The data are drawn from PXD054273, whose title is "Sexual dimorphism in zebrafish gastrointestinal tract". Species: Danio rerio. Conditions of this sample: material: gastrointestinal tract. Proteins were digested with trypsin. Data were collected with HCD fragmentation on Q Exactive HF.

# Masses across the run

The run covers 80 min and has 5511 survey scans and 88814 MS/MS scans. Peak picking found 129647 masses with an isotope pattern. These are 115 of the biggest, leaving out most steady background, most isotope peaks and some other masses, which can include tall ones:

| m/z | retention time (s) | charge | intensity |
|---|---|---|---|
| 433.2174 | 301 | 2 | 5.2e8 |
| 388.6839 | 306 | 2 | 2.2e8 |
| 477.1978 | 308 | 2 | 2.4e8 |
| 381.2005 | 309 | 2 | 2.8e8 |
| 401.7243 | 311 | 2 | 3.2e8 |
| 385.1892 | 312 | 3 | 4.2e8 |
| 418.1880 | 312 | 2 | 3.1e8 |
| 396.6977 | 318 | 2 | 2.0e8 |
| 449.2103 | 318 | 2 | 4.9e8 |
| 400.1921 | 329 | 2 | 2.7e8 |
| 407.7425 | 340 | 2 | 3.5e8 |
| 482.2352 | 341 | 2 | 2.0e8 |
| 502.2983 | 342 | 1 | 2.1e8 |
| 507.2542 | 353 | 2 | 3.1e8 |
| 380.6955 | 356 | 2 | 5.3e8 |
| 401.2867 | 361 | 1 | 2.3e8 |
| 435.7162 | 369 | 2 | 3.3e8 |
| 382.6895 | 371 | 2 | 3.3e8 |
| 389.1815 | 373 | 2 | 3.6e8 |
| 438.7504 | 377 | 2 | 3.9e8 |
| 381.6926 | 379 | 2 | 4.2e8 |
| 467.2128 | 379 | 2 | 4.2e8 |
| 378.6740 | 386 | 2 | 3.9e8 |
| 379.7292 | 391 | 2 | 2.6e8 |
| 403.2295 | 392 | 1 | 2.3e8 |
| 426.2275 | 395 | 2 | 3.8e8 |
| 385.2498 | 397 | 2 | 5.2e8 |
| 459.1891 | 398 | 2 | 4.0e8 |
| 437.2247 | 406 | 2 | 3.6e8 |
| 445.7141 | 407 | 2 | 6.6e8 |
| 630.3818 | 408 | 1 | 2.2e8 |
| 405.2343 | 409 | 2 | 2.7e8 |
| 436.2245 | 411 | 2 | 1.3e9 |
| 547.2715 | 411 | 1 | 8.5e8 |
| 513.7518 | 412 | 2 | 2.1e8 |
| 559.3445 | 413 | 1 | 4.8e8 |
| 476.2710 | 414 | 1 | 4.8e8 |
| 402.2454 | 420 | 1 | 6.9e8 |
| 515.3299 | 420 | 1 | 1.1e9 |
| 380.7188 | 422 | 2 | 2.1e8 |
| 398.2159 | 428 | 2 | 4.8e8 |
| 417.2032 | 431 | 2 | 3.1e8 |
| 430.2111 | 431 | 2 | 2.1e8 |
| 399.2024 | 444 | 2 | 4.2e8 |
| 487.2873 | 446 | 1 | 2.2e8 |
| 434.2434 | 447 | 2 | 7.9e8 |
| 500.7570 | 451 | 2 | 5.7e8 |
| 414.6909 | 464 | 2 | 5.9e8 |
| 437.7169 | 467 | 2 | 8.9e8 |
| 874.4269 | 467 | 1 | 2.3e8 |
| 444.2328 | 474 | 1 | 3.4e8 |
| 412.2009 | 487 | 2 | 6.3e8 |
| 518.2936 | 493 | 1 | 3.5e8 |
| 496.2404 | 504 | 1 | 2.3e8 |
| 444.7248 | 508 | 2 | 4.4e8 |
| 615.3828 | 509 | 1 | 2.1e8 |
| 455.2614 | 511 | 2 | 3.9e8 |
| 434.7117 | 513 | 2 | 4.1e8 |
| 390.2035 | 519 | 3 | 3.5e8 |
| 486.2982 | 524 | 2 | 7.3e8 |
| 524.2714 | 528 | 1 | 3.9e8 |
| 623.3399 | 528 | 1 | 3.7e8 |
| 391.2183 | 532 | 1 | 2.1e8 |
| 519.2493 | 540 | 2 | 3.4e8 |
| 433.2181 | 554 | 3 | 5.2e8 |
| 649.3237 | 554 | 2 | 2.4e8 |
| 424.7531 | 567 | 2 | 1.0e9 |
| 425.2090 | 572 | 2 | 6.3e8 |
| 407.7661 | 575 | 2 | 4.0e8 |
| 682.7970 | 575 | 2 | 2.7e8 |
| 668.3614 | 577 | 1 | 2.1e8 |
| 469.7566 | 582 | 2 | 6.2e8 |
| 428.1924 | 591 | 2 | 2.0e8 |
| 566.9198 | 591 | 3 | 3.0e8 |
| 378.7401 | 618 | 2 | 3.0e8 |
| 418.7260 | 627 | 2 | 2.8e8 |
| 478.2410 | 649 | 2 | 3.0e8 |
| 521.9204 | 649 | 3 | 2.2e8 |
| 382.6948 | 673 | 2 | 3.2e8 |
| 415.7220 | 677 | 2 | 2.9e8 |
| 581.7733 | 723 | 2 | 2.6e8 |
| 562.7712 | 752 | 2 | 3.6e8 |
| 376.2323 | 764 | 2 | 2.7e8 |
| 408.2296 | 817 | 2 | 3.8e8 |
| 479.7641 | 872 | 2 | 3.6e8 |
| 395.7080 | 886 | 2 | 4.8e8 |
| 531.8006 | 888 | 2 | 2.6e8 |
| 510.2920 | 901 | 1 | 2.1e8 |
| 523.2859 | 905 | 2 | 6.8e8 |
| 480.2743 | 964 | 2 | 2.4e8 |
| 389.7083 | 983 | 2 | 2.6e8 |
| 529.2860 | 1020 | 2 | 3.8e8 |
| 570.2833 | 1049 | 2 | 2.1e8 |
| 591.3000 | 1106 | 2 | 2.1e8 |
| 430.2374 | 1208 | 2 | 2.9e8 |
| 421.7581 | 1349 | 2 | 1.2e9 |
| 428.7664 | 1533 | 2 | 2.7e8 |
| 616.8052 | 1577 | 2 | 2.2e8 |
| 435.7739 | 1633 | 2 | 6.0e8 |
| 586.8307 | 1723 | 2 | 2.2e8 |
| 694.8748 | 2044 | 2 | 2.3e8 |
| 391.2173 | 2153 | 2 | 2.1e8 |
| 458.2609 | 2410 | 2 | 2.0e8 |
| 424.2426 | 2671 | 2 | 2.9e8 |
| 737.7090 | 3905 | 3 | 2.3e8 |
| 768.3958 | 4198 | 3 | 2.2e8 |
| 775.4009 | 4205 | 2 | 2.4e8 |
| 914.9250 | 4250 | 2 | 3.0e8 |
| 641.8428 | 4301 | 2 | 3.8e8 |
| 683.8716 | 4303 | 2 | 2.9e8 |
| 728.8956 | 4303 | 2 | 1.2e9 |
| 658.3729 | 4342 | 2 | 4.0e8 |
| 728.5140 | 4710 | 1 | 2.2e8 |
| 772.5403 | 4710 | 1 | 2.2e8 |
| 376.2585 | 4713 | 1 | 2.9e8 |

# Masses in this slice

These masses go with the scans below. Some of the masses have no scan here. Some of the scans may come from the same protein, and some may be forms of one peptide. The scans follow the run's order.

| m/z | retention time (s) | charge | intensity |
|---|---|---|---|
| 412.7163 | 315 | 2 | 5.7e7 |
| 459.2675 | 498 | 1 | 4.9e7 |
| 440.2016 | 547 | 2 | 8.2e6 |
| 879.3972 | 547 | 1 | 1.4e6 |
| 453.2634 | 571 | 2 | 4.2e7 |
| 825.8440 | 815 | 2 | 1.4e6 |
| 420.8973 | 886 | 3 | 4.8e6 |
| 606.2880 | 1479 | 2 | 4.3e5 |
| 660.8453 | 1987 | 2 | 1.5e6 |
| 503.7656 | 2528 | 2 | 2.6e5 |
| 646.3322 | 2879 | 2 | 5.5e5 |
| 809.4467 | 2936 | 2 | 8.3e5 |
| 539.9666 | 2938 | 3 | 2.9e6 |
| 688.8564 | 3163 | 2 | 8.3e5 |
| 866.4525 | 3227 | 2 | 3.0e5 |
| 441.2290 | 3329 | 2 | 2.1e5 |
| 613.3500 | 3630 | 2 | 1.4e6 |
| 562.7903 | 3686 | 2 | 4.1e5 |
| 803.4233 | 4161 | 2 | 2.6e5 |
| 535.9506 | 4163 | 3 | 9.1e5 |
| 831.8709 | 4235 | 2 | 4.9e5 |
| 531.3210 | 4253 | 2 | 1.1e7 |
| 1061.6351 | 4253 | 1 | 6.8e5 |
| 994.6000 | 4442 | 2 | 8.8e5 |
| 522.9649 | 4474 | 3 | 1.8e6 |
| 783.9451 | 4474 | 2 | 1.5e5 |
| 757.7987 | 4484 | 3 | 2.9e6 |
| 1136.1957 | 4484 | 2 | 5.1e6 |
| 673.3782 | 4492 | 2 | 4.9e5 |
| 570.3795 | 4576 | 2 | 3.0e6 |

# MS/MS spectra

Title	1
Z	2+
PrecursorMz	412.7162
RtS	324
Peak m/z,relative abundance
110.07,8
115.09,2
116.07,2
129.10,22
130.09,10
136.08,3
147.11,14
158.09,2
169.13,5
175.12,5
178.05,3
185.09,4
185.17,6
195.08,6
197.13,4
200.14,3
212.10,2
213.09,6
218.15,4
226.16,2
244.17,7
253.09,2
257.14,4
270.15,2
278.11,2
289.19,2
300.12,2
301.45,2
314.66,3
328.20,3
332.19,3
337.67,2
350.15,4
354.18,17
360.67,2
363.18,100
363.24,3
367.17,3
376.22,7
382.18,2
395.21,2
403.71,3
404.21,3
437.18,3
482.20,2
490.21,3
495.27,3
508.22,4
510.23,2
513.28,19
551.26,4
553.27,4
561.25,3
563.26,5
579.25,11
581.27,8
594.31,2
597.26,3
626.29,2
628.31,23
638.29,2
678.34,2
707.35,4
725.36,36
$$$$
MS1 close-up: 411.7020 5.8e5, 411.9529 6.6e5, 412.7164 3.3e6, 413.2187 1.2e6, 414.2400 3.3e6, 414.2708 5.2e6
Assignments: y7^2+ at 363.18, y7 at 725.36, y6 at 628.31, y1-H2O at 129.10, y5 at 513.28, y7-H2O^2+ at 354.18, y1 at 147.11, internal-PDHSAA at 579.25, y1-NH3 at 130.09, Imm-H at 110.07, y4 at 376.22, internal-PD at 213.09, a2 at 169.13, y7-H2O at 707.35, internal-PD-CO at 185.09, internal-PDHSA at 508.22, b2 at 197.13, y5^2+ at 257.14, y2 at 218.15, internal-PDH at 350.15, precursor-NH3^2+ at 404.21, precursor-H2O^2+ at 403.71, y5-H2O at 495.27, internal-PDHS at 437.18, y6^2+ at 314.66, internal-HSAA at 367.17, y2-H2O at 200.14, y3 at 289.19, internal-DH at 253.09
Peptide call: VPDHSAAK, 99%
Source protein: Protein O-GlcNAcase (ogal, A0AC58GU75)

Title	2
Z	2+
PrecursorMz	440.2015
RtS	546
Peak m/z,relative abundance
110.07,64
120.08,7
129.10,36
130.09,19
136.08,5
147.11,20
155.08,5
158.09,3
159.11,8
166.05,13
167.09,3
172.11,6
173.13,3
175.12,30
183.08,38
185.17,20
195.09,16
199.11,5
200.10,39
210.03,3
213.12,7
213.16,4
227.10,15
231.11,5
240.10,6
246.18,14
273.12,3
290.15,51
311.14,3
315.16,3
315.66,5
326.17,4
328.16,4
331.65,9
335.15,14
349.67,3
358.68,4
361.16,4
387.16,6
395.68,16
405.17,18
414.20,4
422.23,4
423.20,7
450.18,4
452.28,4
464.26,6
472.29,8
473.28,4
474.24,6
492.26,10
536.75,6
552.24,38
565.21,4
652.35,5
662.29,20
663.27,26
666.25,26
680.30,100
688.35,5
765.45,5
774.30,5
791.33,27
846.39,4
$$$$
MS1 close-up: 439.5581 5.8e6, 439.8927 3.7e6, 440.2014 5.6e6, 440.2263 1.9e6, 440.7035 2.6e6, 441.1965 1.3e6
Assignments: y5 at 680.30, y2 at 290.15, b2 at 200.10, y4 at 552.24, b2-NH3 at 183.08, y1 at 175.12, y6-NH3 at 791.33, y5-NH3 at 663.27, y5-H2O at 662.29, y3 at 405.17, y6-H2O^2+ at 395.68, y5-H2O^2+ at 331.65, Imm-F at 120.08, a2 at 172.11, y3-H2O at 387.16, b3 at 328.16, b3-NH3 at 311.14, y2-NH3 at 273.12, y1-NH3 at 158.09
Peptide call: AQQFDDR, 99%
Source protein: Protein O-GlcNAcase (ogal, A0AC58GU75)

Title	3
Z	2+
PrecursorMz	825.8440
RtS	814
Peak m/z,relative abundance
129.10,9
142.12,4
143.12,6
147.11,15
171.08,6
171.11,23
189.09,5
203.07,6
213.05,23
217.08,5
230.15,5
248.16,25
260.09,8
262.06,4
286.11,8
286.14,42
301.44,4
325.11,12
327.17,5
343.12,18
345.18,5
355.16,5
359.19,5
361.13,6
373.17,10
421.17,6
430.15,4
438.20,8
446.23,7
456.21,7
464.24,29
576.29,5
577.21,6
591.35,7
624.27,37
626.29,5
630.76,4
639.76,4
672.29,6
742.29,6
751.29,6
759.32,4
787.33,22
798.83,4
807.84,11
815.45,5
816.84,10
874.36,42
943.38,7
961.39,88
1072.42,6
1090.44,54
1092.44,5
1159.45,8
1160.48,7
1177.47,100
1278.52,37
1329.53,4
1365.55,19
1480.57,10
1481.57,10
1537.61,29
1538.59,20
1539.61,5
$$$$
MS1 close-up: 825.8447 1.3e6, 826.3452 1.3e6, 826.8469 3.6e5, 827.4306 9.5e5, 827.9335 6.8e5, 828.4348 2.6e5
Assignments: y10 at 1177.47, y8 at 961.39, y9 at 1090.44, b3 at 286.14, y7 at 874.36, y11 at 1278.52, y5 at 624.27, y14 at 1537.61, y4 at 464.24, y2 at 248.16, b2 at 171.11, y6 at 787.33, y12 at 1365.55, y1 at 147.11, y13 isotope at 1481.57, b4 at 373.17, precursor-H2O^2+ at 816.84, y13 at 1480.57, y1-H2O at 129.10, y10-H2O at 1159.45, internal-GDS at 260.09, b5-H2O at 456.21, y8-H2O at 943.38, y4-H2O at 446.23, y9-H2O at 1072.42, a2 at 143.12, internal-DS at 203.07, internal-ST-H2O at 171.08, internal-GDST at 361.13, b7-H2O at 672.29, b4-H2O at 355.16, internal-ST at 189.09, a4 at 345.18, y3-H2O at 359.19, y2-H2O at 230.15, internal-SE at 217.08, y11-H2O^2+ at 630.76, y11^2+ at 639.76, b8-H2O at 759.32
Peptide call: IGDSTSESSYC(cam)SETK, 99%
Source protein: Heme-binding protein 2 (soul5, A0ACD6B660)

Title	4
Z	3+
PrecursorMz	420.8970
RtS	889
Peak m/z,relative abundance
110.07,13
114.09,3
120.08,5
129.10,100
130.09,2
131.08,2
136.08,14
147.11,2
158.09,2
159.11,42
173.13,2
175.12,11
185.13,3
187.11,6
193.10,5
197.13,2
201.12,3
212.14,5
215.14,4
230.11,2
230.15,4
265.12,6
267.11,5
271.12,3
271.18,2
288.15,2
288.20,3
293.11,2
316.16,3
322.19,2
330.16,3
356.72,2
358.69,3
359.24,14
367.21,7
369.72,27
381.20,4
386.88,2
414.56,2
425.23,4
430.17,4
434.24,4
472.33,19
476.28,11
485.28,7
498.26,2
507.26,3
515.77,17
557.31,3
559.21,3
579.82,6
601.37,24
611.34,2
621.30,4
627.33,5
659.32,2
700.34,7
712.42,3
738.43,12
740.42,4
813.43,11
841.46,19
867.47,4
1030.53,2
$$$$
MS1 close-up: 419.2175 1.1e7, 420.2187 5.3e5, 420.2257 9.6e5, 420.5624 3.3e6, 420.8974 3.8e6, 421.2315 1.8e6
Assignments: none
Peptide call: no confident match

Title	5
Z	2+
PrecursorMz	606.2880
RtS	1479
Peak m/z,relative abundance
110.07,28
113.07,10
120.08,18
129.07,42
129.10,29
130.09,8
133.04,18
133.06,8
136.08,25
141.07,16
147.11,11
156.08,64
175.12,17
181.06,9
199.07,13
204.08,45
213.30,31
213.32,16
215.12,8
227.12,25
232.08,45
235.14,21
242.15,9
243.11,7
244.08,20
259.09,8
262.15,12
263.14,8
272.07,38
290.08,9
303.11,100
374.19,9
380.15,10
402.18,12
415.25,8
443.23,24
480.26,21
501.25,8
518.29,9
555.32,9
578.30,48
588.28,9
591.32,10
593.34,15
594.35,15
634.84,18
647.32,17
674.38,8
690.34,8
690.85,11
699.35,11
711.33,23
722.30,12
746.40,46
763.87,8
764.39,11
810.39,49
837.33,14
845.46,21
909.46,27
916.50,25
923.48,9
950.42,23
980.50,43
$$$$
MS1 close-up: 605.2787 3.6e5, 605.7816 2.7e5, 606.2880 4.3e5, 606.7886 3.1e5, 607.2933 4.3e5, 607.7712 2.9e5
Assignments: b3 at 303.11, y6 at 810.39, y6-CH4SO at 746.40, b2 at 232.08, a2 at 204.08, y8 at 980.50, y7 at 909.46, y8-CH4SO at 916.50, y5 at 711.33, y7-CH4SO at 845.46, Imm-F at 120.08, a1 at 133.04, y5-CH4SO at 647.32, y1 at 175.12, b4 at 402.18, internal-AAV at 242.15, a4 at 374.19, b5 at 501.25
Peptide call: C(cam)AAVVQM(ox)FNR, 70%
Source protein: Protein O-GlcNAcase (ogal, A0AC58GU75), if the peptide is right

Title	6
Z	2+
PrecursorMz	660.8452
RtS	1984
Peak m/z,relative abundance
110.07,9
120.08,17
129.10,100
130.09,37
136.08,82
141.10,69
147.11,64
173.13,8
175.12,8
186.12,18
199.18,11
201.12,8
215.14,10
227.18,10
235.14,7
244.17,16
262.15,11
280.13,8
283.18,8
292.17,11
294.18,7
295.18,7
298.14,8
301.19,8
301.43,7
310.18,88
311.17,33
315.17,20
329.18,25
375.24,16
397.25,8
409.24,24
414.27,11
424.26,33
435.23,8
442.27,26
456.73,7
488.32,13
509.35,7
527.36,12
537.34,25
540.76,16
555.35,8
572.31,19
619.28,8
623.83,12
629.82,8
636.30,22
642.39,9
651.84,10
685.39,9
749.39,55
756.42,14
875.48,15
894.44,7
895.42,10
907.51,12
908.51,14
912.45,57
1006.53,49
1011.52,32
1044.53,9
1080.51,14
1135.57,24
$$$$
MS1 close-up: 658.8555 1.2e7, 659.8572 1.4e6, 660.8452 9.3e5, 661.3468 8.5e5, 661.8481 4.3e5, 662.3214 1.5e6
Assignments: y1-H2O at 129.10, y2 at 310.18, Imm-Y at 136.08, y1 at 147.11, b7 at 912.45, b6 at 749.39, y8 at 1006.53, y1-NH3 at 130.09, b8 at 1011.52, y9 at 1135.57, y3 at 409.24, b5 at 636.30, b2 at 315.17, y4 at 572.31, y6 at 756.42, y2-H2O at 292.17, b7-NH3 at 895.42, precursor-H2O^2+ at 651.84, y5 at 685.39, b2-NH3 at 298.14, b5-NH3 at 619.28, internal-SYAI at 435.23, b7-H2O at 894.44, b7^2+ at 456.73
Peptide call: K(cam)ESYAIYVYK, 70%; (cam)-KESYAIYVYK, 15%
These differ only in where the modification sits.
Source protein: Histone cluster 1 H2A family member 4 (hist1h2a4, A0AC58IZF0) (or a close relative)

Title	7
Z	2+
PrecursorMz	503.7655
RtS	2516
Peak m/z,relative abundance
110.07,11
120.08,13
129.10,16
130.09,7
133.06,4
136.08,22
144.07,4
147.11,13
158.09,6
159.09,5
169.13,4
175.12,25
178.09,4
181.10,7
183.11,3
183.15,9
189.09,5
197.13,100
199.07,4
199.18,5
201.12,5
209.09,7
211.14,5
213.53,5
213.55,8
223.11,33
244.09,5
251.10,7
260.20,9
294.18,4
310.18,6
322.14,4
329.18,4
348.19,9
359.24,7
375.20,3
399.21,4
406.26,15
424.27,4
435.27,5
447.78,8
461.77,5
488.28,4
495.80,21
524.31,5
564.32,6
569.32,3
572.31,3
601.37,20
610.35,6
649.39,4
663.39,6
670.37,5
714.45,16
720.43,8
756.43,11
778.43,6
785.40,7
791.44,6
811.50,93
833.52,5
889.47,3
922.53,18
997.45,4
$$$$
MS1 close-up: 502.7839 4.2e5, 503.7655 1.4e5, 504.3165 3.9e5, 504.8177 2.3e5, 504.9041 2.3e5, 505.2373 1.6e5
Assignments: a2 at 223.11, Imm-Y at 136.08, y1-H2O at 129.10, y1 at 147.11, y6 at 756.43, b2 at 251.10, y1-NH3 at 130.09, y2 at 310.18, b3 at 322.14, y4 at 572.31
Peptide call: SYAIYVYK, 70%
Source protein: Histone cluster 1 H2A family member 4 (hist1h2a4, A0AC58IZF0) (or a close relative), if the peptide is right

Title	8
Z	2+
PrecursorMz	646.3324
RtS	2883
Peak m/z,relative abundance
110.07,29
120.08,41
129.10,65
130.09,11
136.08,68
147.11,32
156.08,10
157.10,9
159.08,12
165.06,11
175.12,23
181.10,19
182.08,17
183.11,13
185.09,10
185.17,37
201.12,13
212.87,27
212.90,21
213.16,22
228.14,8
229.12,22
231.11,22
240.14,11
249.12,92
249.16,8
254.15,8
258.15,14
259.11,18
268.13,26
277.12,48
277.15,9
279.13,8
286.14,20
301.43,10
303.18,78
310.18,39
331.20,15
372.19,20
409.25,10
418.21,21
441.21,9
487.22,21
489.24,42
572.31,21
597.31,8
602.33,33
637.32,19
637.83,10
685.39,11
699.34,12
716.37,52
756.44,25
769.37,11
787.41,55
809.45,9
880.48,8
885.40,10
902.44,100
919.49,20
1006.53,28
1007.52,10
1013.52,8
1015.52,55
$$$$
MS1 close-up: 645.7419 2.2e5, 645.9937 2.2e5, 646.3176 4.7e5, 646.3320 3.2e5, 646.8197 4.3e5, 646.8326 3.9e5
Assignments: Imm-Y at 136.08, a1 at 129.10, y2 at 310.18, y1 at 147.11, y8 at 1006.53, b2-H2O at 268.13, y6 at 756.44, y4 at 572.31, y7 at 919.49, b2 at 286.14, precursor-H2O^2+ at 637.32, a2 at 258.15, y5 at 685.39, y1-NH3 at 130.09, y3 at 409.25, b1 at 157.10
Peptide call: (fo)-KESYAIYVYK, 50%; K(fo)ESYAIYVYK, 35%
These differ only in where the modification sits.
Source protein: Histone cluster 1 H2A family member 4 (hist1h2a4, A0AC58IZF0) (or a close relative)

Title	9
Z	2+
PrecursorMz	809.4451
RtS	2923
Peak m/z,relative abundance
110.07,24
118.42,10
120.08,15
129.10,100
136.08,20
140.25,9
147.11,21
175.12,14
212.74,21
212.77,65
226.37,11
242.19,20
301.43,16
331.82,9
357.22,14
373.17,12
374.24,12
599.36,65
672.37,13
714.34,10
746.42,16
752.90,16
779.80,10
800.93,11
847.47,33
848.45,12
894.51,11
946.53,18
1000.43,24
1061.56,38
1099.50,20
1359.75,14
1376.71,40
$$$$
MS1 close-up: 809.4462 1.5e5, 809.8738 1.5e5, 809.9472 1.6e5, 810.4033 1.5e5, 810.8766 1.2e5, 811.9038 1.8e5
Assignments: y1-H2O at 129.10, y5 at 599.36, y12 at 1376.71, y9 at 1061.56, y7 at 847.47, y1 at 147.11, b2 at 242.19, y8 at 946.53, y13^2+ at 752.90, y6 at 746.42, Imm-F at 120.08, b3 at 357.22, b6 at 672.37, y3 at 374.24, precursor-NH3^2+ at 800.93
Peptide call: IKDTVDVTFPQNIK, 99%
Source protein: Fibrinogen beta chain (fgb, Q6NYE1)

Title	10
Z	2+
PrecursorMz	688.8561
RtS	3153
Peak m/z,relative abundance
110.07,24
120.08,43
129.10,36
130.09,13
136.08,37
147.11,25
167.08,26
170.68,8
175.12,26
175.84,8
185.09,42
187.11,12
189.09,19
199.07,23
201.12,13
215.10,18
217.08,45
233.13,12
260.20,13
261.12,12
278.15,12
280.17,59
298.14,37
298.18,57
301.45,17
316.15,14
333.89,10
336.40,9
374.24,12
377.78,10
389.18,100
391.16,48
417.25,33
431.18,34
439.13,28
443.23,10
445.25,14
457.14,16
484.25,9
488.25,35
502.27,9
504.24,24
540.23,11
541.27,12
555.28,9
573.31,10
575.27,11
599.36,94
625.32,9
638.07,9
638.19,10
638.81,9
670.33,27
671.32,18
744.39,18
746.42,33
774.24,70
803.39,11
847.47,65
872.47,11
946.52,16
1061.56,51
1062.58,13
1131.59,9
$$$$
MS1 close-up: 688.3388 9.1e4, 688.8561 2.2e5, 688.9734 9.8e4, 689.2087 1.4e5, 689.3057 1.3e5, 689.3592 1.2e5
Against scan 9, this peptide measures about 241.18 Da lighter. The peaks in common include that scan's y1, y3, y5, y6, y7, y8 and y9. Moved by the same mass: that scan's b6 to 431.18 (b4 here).
Assignments: y5 at 599.36, y7 at 847.47, y9 at 1061.56, b2 at 217.08, Imm-F at 120.08, b3-H2O at 298.14, y1-H2O at 129.10, b4 at 431.18, y6 at 746.42, y1 at 147.11, b2-H2O at 199.07, a2 at 189.09, y8 at 946.52, b3 at 316.15, y2 at 260.20, y1-NH3 at 130.09, y3 at 374.24
Peptide call: DTVDVTFPQNIK, 99%
Source protein: Fibrinogen beta chain (fgb, Q6NYE1)

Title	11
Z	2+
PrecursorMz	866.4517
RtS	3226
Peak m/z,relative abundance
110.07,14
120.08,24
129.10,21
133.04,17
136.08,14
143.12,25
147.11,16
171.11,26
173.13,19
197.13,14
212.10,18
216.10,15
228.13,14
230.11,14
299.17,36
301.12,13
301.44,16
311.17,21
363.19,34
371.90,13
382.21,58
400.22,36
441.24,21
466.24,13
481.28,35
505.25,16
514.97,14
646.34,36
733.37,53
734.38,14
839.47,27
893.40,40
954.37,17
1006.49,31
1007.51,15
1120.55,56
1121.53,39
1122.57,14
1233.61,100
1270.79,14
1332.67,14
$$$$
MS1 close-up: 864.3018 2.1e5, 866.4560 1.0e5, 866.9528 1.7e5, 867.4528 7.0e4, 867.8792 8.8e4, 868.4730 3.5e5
Assignments: y11 at 1233.61, b4-H2O at 382.21, y7 at 733.37, y8 at 893.40, y6 at 646.34, b3 at 299.17, b4 at 400.22, b5-H2O at 481.28, y3 at 363.19, y9 at 1006.49, b2 at 171.11, a2 at 143.12, y1-H2O at 129.10, internal-QT-H2O at 212.10, Imm-C(cam) at 133.04, y1 at 147.11, internal-QT at 230.11, internal-VQ at 228.13, y12 at 1332.67
Peptide call: AVQTVLNLC(cam)SPSVTDK, 99%
Source protein: V-type proton ATPase subunit a (tcirg1b, Q7ZVM7)

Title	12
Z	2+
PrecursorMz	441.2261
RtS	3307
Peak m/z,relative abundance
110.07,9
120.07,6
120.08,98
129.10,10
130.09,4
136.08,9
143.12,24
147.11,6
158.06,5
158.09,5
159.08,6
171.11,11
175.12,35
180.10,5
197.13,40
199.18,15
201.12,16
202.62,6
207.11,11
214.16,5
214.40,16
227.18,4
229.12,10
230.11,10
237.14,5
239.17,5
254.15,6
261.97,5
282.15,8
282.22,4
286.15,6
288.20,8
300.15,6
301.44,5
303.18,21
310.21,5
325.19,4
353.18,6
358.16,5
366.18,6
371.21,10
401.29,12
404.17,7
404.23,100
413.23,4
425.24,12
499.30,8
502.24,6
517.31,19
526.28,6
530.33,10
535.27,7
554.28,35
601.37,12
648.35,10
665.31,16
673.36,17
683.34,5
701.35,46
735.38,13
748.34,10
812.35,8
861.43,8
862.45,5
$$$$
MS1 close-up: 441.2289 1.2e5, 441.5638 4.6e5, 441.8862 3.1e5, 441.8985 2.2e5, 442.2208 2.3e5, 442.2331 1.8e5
Assignments: none
Peptide call: no peptide assigned

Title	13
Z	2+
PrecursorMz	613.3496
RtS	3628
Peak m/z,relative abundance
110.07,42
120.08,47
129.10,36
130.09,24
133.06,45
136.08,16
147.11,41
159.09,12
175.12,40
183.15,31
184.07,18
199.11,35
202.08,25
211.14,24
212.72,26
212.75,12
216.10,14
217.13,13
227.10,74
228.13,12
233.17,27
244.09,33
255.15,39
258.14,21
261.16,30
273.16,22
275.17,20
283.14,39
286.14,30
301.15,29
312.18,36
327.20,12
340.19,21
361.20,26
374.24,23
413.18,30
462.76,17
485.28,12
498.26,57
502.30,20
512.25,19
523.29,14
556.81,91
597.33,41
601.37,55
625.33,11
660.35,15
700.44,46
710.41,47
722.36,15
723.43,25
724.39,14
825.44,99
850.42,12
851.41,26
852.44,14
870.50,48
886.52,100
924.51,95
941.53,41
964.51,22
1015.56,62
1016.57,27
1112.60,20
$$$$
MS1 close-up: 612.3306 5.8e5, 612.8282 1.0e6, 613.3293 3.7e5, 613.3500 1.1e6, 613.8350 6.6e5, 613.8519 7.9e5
Assignments: y7 at 886.52, y9^2+ at 556.81, y8 at 1015.56, y5 at 601.37, y6 at 700.44, y1 at 147.11, y1-H2O at 129.10, a2 at 183.15, internal-PEW at 413.18, b2 at 211.14, y1-NH3 at 130.09, y3 at 374.24, y2-NH3 at 258.14, b3 at 340.19, y4 at 502.30, y2 at 275.17, y9 at 1112.60, internal-PEWV at 512.25, Imm-W at 159.09, y4-NH3 at 485.28, internal-VVQ at 327.20, b5 at 625.33
Peptide call: LPEWVVQVQK, 99%
Source protein: V-type proton ATPase subunit a (tcirg1b, Q7ZVM7)
Further peaks fit a co-eluting peptide: GGSVVDLVHWR, charge 2, m/z 612.83; its peaks: y1 at 175.12, b3 at 202.08, b4 at 301.15, y2 at 361.20, y3 at 498.26, y4 at 597.33, y5 at 710.41, y6 at 825.44, y7 at 924.51

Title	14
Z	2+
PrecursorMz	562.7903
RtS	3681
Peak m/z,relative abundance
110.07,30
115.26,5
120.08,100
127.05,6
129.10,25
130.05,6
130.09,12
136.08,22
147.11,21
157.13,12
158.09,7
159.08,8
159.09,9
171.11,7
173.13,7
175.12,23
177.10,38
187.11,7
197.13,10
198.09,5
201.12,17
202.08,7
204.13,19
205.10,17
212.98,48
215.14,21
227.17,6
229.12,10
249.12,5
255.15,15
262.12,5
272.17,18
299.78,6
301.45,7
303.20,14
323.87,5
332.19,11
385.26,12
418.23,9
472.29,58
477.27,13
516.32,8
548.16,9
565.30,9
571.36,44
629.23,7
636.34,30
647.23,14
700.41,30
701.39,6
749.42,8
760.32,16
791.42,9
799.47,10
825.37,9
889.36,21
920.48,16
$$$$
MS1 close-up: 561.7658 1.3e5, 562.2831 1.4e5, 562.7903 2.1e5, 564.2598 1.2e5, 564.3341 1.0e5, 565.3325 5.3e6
Assignments: Imm-F at 120.08, a2 at 177.10, y6 at 636.34, y1-H2O at 129.10, y1 at 147.11, y2 at 204.13, b2 at 205.10, y9 at 920.48, y3 at 303.20, y1-NH3 at 130.09, y4 at 418.23, y5 at 565.30, y7 at 749.42, y2-NH3 at 187.11, b3 at 262.12
Peptide call: GFGNIAFDVGK, 99%
Source protein: Fibrinogen beta chain (fgb, Q6NYE1)

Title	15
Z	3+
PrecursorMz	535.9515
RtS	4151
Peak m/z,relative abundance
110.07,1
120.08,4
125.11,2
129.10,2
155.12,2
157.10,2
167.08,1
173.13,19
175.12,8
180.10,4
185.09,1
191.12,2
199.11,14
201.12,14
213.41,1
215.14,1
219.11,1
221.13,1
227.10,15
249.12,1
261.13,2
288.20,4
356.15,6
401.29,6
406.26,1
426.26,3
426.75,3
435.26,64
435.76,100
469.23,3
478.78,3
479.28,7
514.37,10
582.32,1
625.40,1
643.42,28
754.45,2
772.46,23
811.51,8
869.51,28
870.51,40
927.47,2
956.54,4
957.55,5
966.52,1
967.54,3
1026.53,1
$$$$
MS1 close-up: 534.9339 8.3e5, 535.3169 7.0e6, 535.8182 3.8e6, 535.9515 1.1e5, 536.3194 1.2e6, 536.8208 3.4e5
Assignments: y1 at 175.12, Imm-F at 120.08, y8 at 927.47, a2 at 191.12, b2 at 219.11, Imm-H at 110.07, y9 at 1026.53
Peptide call: AFITFVSDNSVLHR, 90%
Source protein: Choline transporter-like protein (slc44a1a, F1Q9M4)
Further peaks fit a co-eluting peptide: LSPEELLLR, charge 2, m/z 535.32; its peaks: b2 at 201.12, y2 at 288.20, y3 at 401.29, y4 at 514.37, y5 at 643.42, y6 at 772.46, y7 at 869.51, y8 at 956.54

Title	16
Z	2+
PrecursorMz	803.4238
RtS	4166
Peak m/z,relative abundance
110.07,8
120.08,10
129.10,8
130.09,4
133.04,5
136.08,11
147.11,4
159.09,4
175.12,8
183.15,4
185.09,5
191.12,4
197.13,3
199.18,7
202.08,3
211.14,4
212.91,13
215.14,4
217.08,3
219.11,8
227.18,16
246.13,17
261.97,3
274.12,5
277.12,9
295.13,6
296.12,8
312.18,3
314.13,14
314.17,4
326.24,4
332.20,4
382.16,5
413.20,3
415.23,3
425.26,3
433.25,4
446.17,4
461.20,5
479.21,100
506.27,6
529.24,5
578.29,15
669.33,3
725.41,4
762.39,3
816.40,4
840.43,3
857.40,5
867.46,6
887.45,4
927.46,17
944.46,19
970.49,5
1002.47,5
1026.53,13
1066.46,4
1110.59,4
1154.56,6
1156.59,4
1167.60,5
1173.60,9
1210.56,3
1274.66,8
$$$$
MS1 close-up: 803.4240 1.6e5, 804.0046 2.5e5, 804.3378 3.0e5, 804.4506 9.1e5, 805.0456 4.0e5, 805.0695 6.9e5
Same neutral mass as scan 15, at another charge and at about the same time. Shared peaks include that scan's b2, y1, y8 and y9.
Assignments: y8 at 927.46, y9 at 1026.53, Imm-F at 120.08, y10 at 1173.60, y11 at 1274.66, b2 at 219.11, Imm-H at 110.07, y1 at 175.12, y6 at 725.41, b3 at 332.20, a2 at 191.12, b4 at 433.25, y2 at 312.18, y7 at 840.43, b4-H2O at 415.23, y3 at 425.26
Peptide call: AFITFVSDNSVLHR, 99%
Source protein: Choline transporter-like protein (slc44a1a, F1Q9M4)

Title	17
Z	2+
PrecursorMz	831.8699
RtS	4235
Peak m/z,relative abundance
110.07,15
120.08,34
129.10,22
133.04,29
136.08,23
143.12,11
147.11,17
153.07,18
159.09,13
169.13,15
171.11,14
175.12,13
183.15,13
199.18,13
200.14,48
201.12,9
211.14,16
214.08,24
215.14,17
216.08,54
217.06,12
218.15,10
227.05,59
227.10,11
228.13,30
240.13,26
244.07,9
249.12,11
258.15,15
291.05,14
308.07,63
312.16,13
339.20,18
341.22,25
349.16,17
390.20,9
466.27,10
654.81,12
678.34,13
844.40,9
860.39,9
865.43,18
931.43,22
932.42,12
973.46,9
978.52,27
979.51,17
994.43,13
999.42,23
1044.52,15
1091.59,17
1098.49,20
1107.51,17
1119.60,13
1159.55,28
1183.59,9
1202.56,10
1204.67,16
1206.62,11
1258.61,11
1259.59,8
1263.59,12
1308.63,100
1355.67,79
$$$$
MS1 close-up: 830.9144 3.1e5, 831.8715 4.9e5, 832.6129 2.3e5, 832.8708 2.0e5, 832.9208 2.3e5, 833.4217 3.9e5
Assignments: y12 at 1355.67, b2 at 308.07, y2-H2O at 200.14, Imm-F at 120.08, a1 at 133.04, y10 at 1159.55, y1-H2O at 129.10, y8 at 931.43, y1 at 147.11, y9 at 1044.52, internal-PVD at 312.16, y12^2+ at 678.34, y11 at 1258.61, y4 at 466.27, y2 at 218.15, y2-NH3 at 201.12, y7 at 844.40, b2-CH4SO at 244.07
Peptide call: C(cam)M(ox)PVDISC(cam)FATFAK, 99%
Source protein: Choline transporter-like protein (slc44a1a, F1Q9M4)

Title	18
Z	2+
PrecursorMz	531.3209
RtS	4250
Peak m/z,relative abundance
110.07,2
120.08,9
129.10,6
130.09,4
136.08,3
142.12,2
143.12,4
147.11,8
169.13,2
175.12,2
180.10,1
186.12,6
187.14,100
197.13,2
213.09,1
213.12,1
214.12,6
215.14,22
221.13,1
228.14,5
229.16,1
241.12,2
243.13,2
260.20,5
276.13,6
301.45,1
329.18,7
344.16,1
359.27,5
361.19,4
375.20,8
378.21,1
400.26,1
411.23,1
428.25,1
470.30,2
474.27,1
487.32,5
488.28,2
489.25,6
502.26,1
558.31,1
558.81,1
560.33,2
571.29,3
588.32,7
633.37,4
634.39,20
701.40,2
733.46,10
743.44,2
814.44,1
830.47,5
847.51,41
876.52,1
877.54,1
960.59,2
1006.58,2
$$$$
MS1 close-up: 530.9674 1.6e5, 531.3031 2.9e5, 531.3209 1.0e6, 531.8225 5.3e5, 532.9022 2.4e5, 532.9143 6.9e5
Assignments: a2 at 187.14, y7 at 847.51, b2 at 215.14, y5 at 634.39, y6 at 733.46, Imm-F at 120.08, y1 at 147.11, internal-VFQ at 375.20, b3 at 329.18, internal-NV at 214.12, y1-H2O at 129.10, internal-NV-CO at 186.12, internal-FQ at 276.13, internal-NVFQ at 489.25, y3 at 359.27, y2 at 260.20, internal-LN at 228.14, y7-NH3 at 830.47, y4 at 487.32, y1-NH3 at 130.09, internal-NVF at 361.19, y4-NH3 at 470.30, b2-H2O at 197.13, y8 at 960.59, internal-LNVF at 474.27, b4 at 428.25, b4-NH3 at 411.23, a4 at 400.26
Peptide call: TLNVFQVLK, 99%
Source protein: Protein O-GlcNAcase (ogal, A0AC58GU75)

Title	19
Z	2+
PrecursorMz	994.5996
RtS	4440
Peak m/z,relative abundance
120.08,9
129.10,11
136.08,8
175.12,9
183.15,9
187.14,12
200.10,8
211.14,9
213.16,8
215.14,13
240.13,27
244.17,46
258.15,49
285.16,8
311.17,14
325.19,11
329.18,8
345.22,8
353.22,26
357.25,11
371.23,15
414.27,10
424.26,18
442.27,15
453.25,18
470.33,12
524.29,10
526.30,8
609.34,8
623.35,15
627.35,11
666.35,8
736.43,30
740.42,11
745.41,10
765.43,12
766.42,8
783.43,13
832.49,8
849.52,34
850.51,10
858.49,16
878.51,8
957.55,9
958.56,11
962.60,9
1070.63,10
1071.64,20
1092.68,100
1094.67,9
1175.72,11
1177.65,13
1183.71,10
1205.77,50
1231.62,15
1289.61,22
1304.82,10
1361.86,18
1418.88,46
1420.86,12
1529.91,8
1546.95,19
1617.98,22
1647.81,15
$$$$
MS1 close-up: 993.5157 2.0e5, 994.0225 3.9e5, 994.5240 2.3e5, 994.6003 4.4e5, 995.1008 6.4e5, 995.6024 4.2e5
Assignments: y10 at 1092.68, y11 at 1205.77, b3 at 258.15, y2 at 244.17, y14 at 1418.88, b3-H2O at 240.13, b4-H2O at 353.22, y16 at 1617.98, y15 at 1546.95, y13 at 1361.86, internal-PNIQ at 453.25, b5-H2O at 424.26, internal-PNIQAV at 623.35, b4 at 371.23, b5 at 442.27, internal-TI at 215.14, b9 at 783.43, y4 at 470.33, b9-H2O at 765.43, internal-TI-CO at 187.14, y3 at 357.25, b7 at 627.35, a2 at 129.10, internal-LPN at 325.19, a5 at 414.27, y12 at 1304.82, internal-PNIQA at 524.29, internal-LP at 211.14, internal-LP-CO at 183.15, b10-H2O at 878.51, b9-NH3 at 766.42, y15-NH3 at 1529.91, b7-H2O at 609.34, internal-VL at 213.16, internal-AQ at 200.10, b8-H2O at 666.35
Peptide call: GVTIAQGGVLPNIQAVLLPK, 99%
Source protein: Histone cluster 1 H2A family member 4 (hist1h2a4, A0AC58IZF0)

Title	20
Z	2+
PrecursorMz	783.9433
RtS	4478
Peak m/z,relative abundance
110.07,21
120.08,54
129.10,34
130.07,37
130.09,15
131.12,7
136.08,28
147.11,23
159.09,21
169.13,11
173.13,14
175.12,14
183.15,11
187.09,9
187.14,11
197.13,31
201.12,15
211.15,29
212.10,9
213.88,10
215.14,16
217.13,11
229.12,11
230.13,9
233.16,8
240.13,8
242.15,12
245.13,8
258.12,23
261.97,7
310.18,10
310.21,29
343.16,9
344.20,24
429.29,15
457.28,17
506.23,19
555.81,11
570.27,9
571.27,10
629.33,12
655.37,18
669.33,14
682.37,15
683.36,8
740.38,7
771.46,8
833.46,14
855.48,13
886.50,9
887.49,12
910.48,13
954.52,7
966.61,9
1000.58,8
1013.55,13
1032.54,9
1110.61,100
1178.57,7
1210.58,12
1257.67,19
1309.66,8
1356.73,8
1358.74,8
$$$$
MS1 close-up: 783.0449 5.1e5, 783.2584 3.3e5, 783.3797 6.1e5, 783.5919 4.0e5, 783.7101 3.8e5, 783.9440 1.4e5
Assignments: y10 at 1110.61, Imm-F at 120.08, b2 at 211.15, b3 at 310.21, internal-PVF at 344.20, Imm-H at 110.07, y11 at 1257.67, y5 at 655.37, b4 at 457.28, a4 at 429.29, y1 at 175.12, y9 at 1013.55, y7 at 855.48, y11^2+ at 629.33, y10^2+ at 555.81, a2 at 183.15, internal-PSAS at 343.16, y12 at 1356.73
Peptide call: LPVFPSASLPVFHR, 99%
Source protein: Choline transporter-like protein (slc44a1a, F1Q9M4)

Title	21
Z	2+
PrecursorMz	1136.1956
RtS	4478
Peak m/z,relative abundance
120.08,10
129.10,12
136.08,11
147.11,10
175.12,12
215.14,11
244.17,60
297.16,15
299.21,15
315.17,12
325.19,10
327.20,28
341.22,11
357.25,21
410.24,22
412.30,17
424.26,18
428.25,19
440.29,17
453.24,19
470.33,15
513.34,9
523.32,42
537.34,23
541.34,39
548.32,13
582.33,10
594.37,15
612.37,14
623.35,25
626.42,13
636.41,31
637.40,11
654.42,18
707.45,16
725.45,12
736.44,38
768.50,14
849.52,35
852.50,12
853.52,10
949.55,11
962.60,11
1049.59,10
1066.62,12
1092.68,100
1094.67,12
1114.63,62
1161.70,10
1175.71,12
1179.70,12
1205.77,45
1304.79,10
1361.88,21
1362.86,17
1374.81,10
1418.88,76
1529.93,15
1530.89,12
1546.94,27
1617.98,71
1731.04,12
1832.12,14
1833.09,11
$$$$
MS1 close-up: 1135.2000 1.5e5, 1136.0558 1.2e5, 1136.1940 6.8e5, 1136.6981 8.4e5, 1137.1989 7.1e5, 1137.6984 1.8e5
Against scan 19, the neutral mass is about 283.19 Da heavier. Shared peaks include that scan's y3, y4, y10, y11, y13, y14, y15 and y16. Moved by the same mass: scan 19's b3 to 541.34 (b6 here), b4 to 654.42 (b7 here), b5 to 725.45 (b8 here), b9 to 1066.62 (b12 here).
Assignments: y10 at 1092.68, y14 at 1418.88, y16 at 1617.98, y2 at 244.17, y11 at 1205.77, b6-H2O at 523.32, b6 at 541.34, b7-H2O at 636.41, internal-LGGV at 327.20, y15 at 1546.94, internal-PNIQAV at 623.35, y13 at 1361.88, y3 at 357.25, internal-PNIQ at 453.24, b7 at 654.42, internal-VLPN at 424.26, a5 at 412.30, b5 at 440.29, b8-H2O at 707.45, y4 at 470.33, y15-NH3 at 1529.93, y18 at 1832.12, y7 at 768.50, a7 at 626.42, b12 at 1066.62, y1-H2O at 129.10, y17 at 1731.04, b8 at 725.45, b13 at 1179.70, internal-GGVT at 315.17, b11-H2O at 949.55, internal-TI at 215.14, b4 at 341.22, internal-LPN at 325.19, b12-NH3 at 1049.59, y1 at 147.11, b9 at 853.52, b13-H2O at 1161.70, a6 at 513.34
Peptide call: LLGGVTIAQGGVLPNIQAVLLPK, 99%
Source protein: Histone cluster 1 H2A family member 4 (hist1h2a4, A0AC58IZF0)

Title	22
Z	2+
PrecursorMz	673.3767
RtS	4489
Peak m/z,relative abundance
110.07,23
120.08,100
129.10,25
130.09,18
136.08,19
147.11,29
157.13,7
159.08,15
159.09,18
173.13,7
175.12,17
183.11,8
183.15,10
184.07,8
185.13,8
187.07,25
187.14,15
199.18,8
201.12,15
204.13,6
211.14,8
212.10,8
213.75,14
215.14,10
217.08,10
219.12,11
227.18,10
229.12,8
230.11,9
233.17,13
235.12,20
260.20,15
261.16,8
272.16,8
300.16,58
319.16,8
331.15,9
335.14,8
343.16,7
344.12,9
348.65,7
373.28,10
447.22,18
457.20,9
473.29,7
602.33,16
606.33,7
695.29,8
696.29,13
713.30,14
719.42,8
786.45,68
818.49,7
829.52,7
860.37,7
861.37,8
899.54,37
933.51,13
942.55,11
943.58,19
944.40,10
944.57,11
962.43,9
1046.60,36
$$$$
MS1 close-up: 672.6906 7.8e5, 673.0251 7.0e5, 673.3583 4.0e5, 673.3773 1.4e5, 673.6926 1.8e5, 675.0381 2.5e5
Assignments: Imm-F at 120.08, y7 at 786.45, b3 at 300.16, y8 at 899.54, y9 at 1046.60, b2 at 187.07, b4 at 447.22, y1 at 175.12, y5 at 602.33, a2 at 159.08, internal-LF-CO at 233.17, internal-IL at 227.18, internal-LF at 261.16, internal-AL at 185.13, a3 at 272.16, internal-IL-CO at 199.18, y4 at 473.29, internal-AL-CO at 157.13
Peptide call: DALFILAENALR, 99%
Source protein: Choline transporter-like protein (slc44a1a, F1Q9M4)

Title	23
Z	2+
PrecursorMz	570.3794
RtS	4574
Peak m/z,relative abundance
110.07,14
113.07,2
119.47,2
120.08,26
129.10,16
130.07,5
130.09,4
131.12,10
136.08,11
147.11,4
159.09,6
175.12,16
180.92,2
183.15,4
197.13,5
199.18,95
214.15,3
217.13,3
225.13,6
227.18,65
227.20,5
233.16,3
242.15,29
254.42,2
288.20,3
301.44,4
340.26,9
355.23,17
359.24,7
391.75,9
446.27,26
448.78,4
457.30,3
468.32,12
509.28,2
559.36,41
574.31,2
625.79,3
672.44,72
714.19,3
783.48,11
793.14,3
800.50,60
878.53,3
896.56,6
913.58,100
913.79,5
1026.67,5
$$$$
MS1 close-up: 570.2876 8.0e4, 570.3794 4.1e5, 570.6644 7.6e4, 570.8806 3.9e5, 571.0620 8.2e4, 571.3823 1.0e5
Assignments: y8 at 913.58, a2 at 199.18, y6 at 672.44, b2 at 227.18, y7 at 800.50, y5 at 559.36, internal-LQ at 242.15, y4 at 446.27, internal-ILQ at 355.23, y1 at 175.12, b4 at 468.32, y7-NH3 at 783.48, y7-H2O^2+ at 391.75, b3 at 340.26, y3 at 359.24, y8-NH3 at 896.56, y9 at 1026.67, y8-NH3^2+ at 448.78, y8^2+ at 457.30, y2 at 288.20, internal-LQ-CO at 214.15
Peptide call: LILQLLSALR, 99%
Source protein: Protein O-GlcNAcase (ogal, A0AC58GU75)

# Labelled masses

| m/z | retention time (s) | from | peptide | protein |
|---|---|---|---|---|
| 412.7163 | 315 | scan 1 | VPDHSAAK | ogal |
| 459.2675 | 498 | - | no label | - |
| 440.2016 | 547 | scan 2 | AQQFDDR | ogal |
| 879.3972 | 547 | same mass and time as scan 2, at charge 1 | AQQFDDR | ogal |
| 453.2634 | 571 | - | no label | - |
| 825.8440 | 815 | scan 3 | IGDSTSESSYC(cam)SETK | soul5 |
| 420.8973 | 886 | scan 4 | no label | - |
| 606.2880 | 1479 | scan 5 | C(cam)AAVVQM(ox)FNR (uncertain) | ogal, if the peptide is right |
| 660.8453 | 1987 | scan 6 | K(cam)ESYAIYVYK (site uncertain) | hist1h2a4 (or a close relative) |
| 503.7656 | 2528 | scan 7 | SYAIYVYK (uncertain) | hist1h2a4 (or a close relative), if the peptide is right |
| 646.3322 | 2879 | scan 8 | (fo)-KESYAIYVYK (site uncertain) | hist1h2a4 (or a close relative) |
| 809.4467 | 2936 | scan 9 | IKDTVDVTFPQNIK | fgb |
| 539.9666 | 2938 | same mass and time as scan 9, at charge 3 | IKDTVDVTFPQNIK | fgb |
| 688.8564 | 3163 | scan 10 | DTVDVTFPQNIK | fgb |
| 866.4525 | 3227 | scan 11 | AVQTVLNLC(cam)SPSVTDK | tcirg1b |
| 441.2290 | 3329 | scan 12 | no label | - |
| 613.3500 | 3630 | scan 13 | LPEWVVQVQK | tcirg1b |
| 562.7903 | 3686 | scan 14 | GFGNIAFDVGK | fgb |
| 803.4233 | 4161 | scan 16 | AFITFVSDNSVLHR | slc44a1a |
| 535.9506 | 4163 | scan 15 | AFITFVSDNSVLHR | slc44a1a |
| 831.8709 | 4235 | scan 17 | C(cam)M(ox)PVDISC(cam)FATFAK | slc44a1a |
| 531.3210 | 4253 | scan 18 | TLNVFQVLK | ogal |
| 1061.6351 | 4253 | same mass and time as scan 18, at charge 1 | TLNVFQVLK | ogal |
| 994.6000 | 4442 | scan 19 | GVTIAQGGVLPNIQAVLLPK | hist1h2a4 |
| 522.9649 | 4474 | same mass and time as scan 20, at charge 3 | LPVFPSASLPVFHR | slc44a1a |
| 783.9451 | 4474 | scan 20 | LPVFPSASLPVFHR | slc44a1a |
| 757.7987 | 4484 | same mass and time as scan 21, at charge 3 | LLGGVTIAQGGVLPNIQAVLLPK | hist1h2a4 |
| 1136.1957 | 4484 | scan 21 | LLGGVTIAQGGVLPNIQAVLLPK | hist1h2a4 |
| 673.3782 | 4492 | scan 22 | DALFILAENALR | slc44a1a |
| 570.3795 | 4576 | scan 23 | LILQLLSALR | ogal |

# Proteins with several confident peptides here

- Scans 1, 2, 18 and 23: 4 peptides of Protein O-GlcNAcase (ogal, A0AC58GU75). These scans cover residues 408-414, 603-610, 612-621 and 645-653 of its 668 residues. Scan 5 may belong here too.
- Scans 6, 8, 19 and 21: 3 peptides of Histone cluster 1 H2A family member 4 (hist1h2a4, A0AC58IZF0). These scans cover residues 97-119 and 157-166 of its 398 residues. 1 of the peptides could also come from a close relative. Scan 7 may belong here too.
- Scans 9, 10 and 14: 3 peptides of Fibrinogen beta chain (fgb, Q6NYE1). These scans cover residues 178-191 and 297-307 of its 485 residues.
- Scans 11 and 13: 2 peptides of V-type proton ATPase subunit a (tcirg1b, Q7ZVM7). These scans cover residues 285-294 and 297-312 of its 822 residues.
- Scans 15, 16, 17, 20 and 22: 4 peptides of Choline transporter-like protein (slc44a1a, F1Q9M4). These scans cover residues 157-198 and 513-524 of its 651 residues.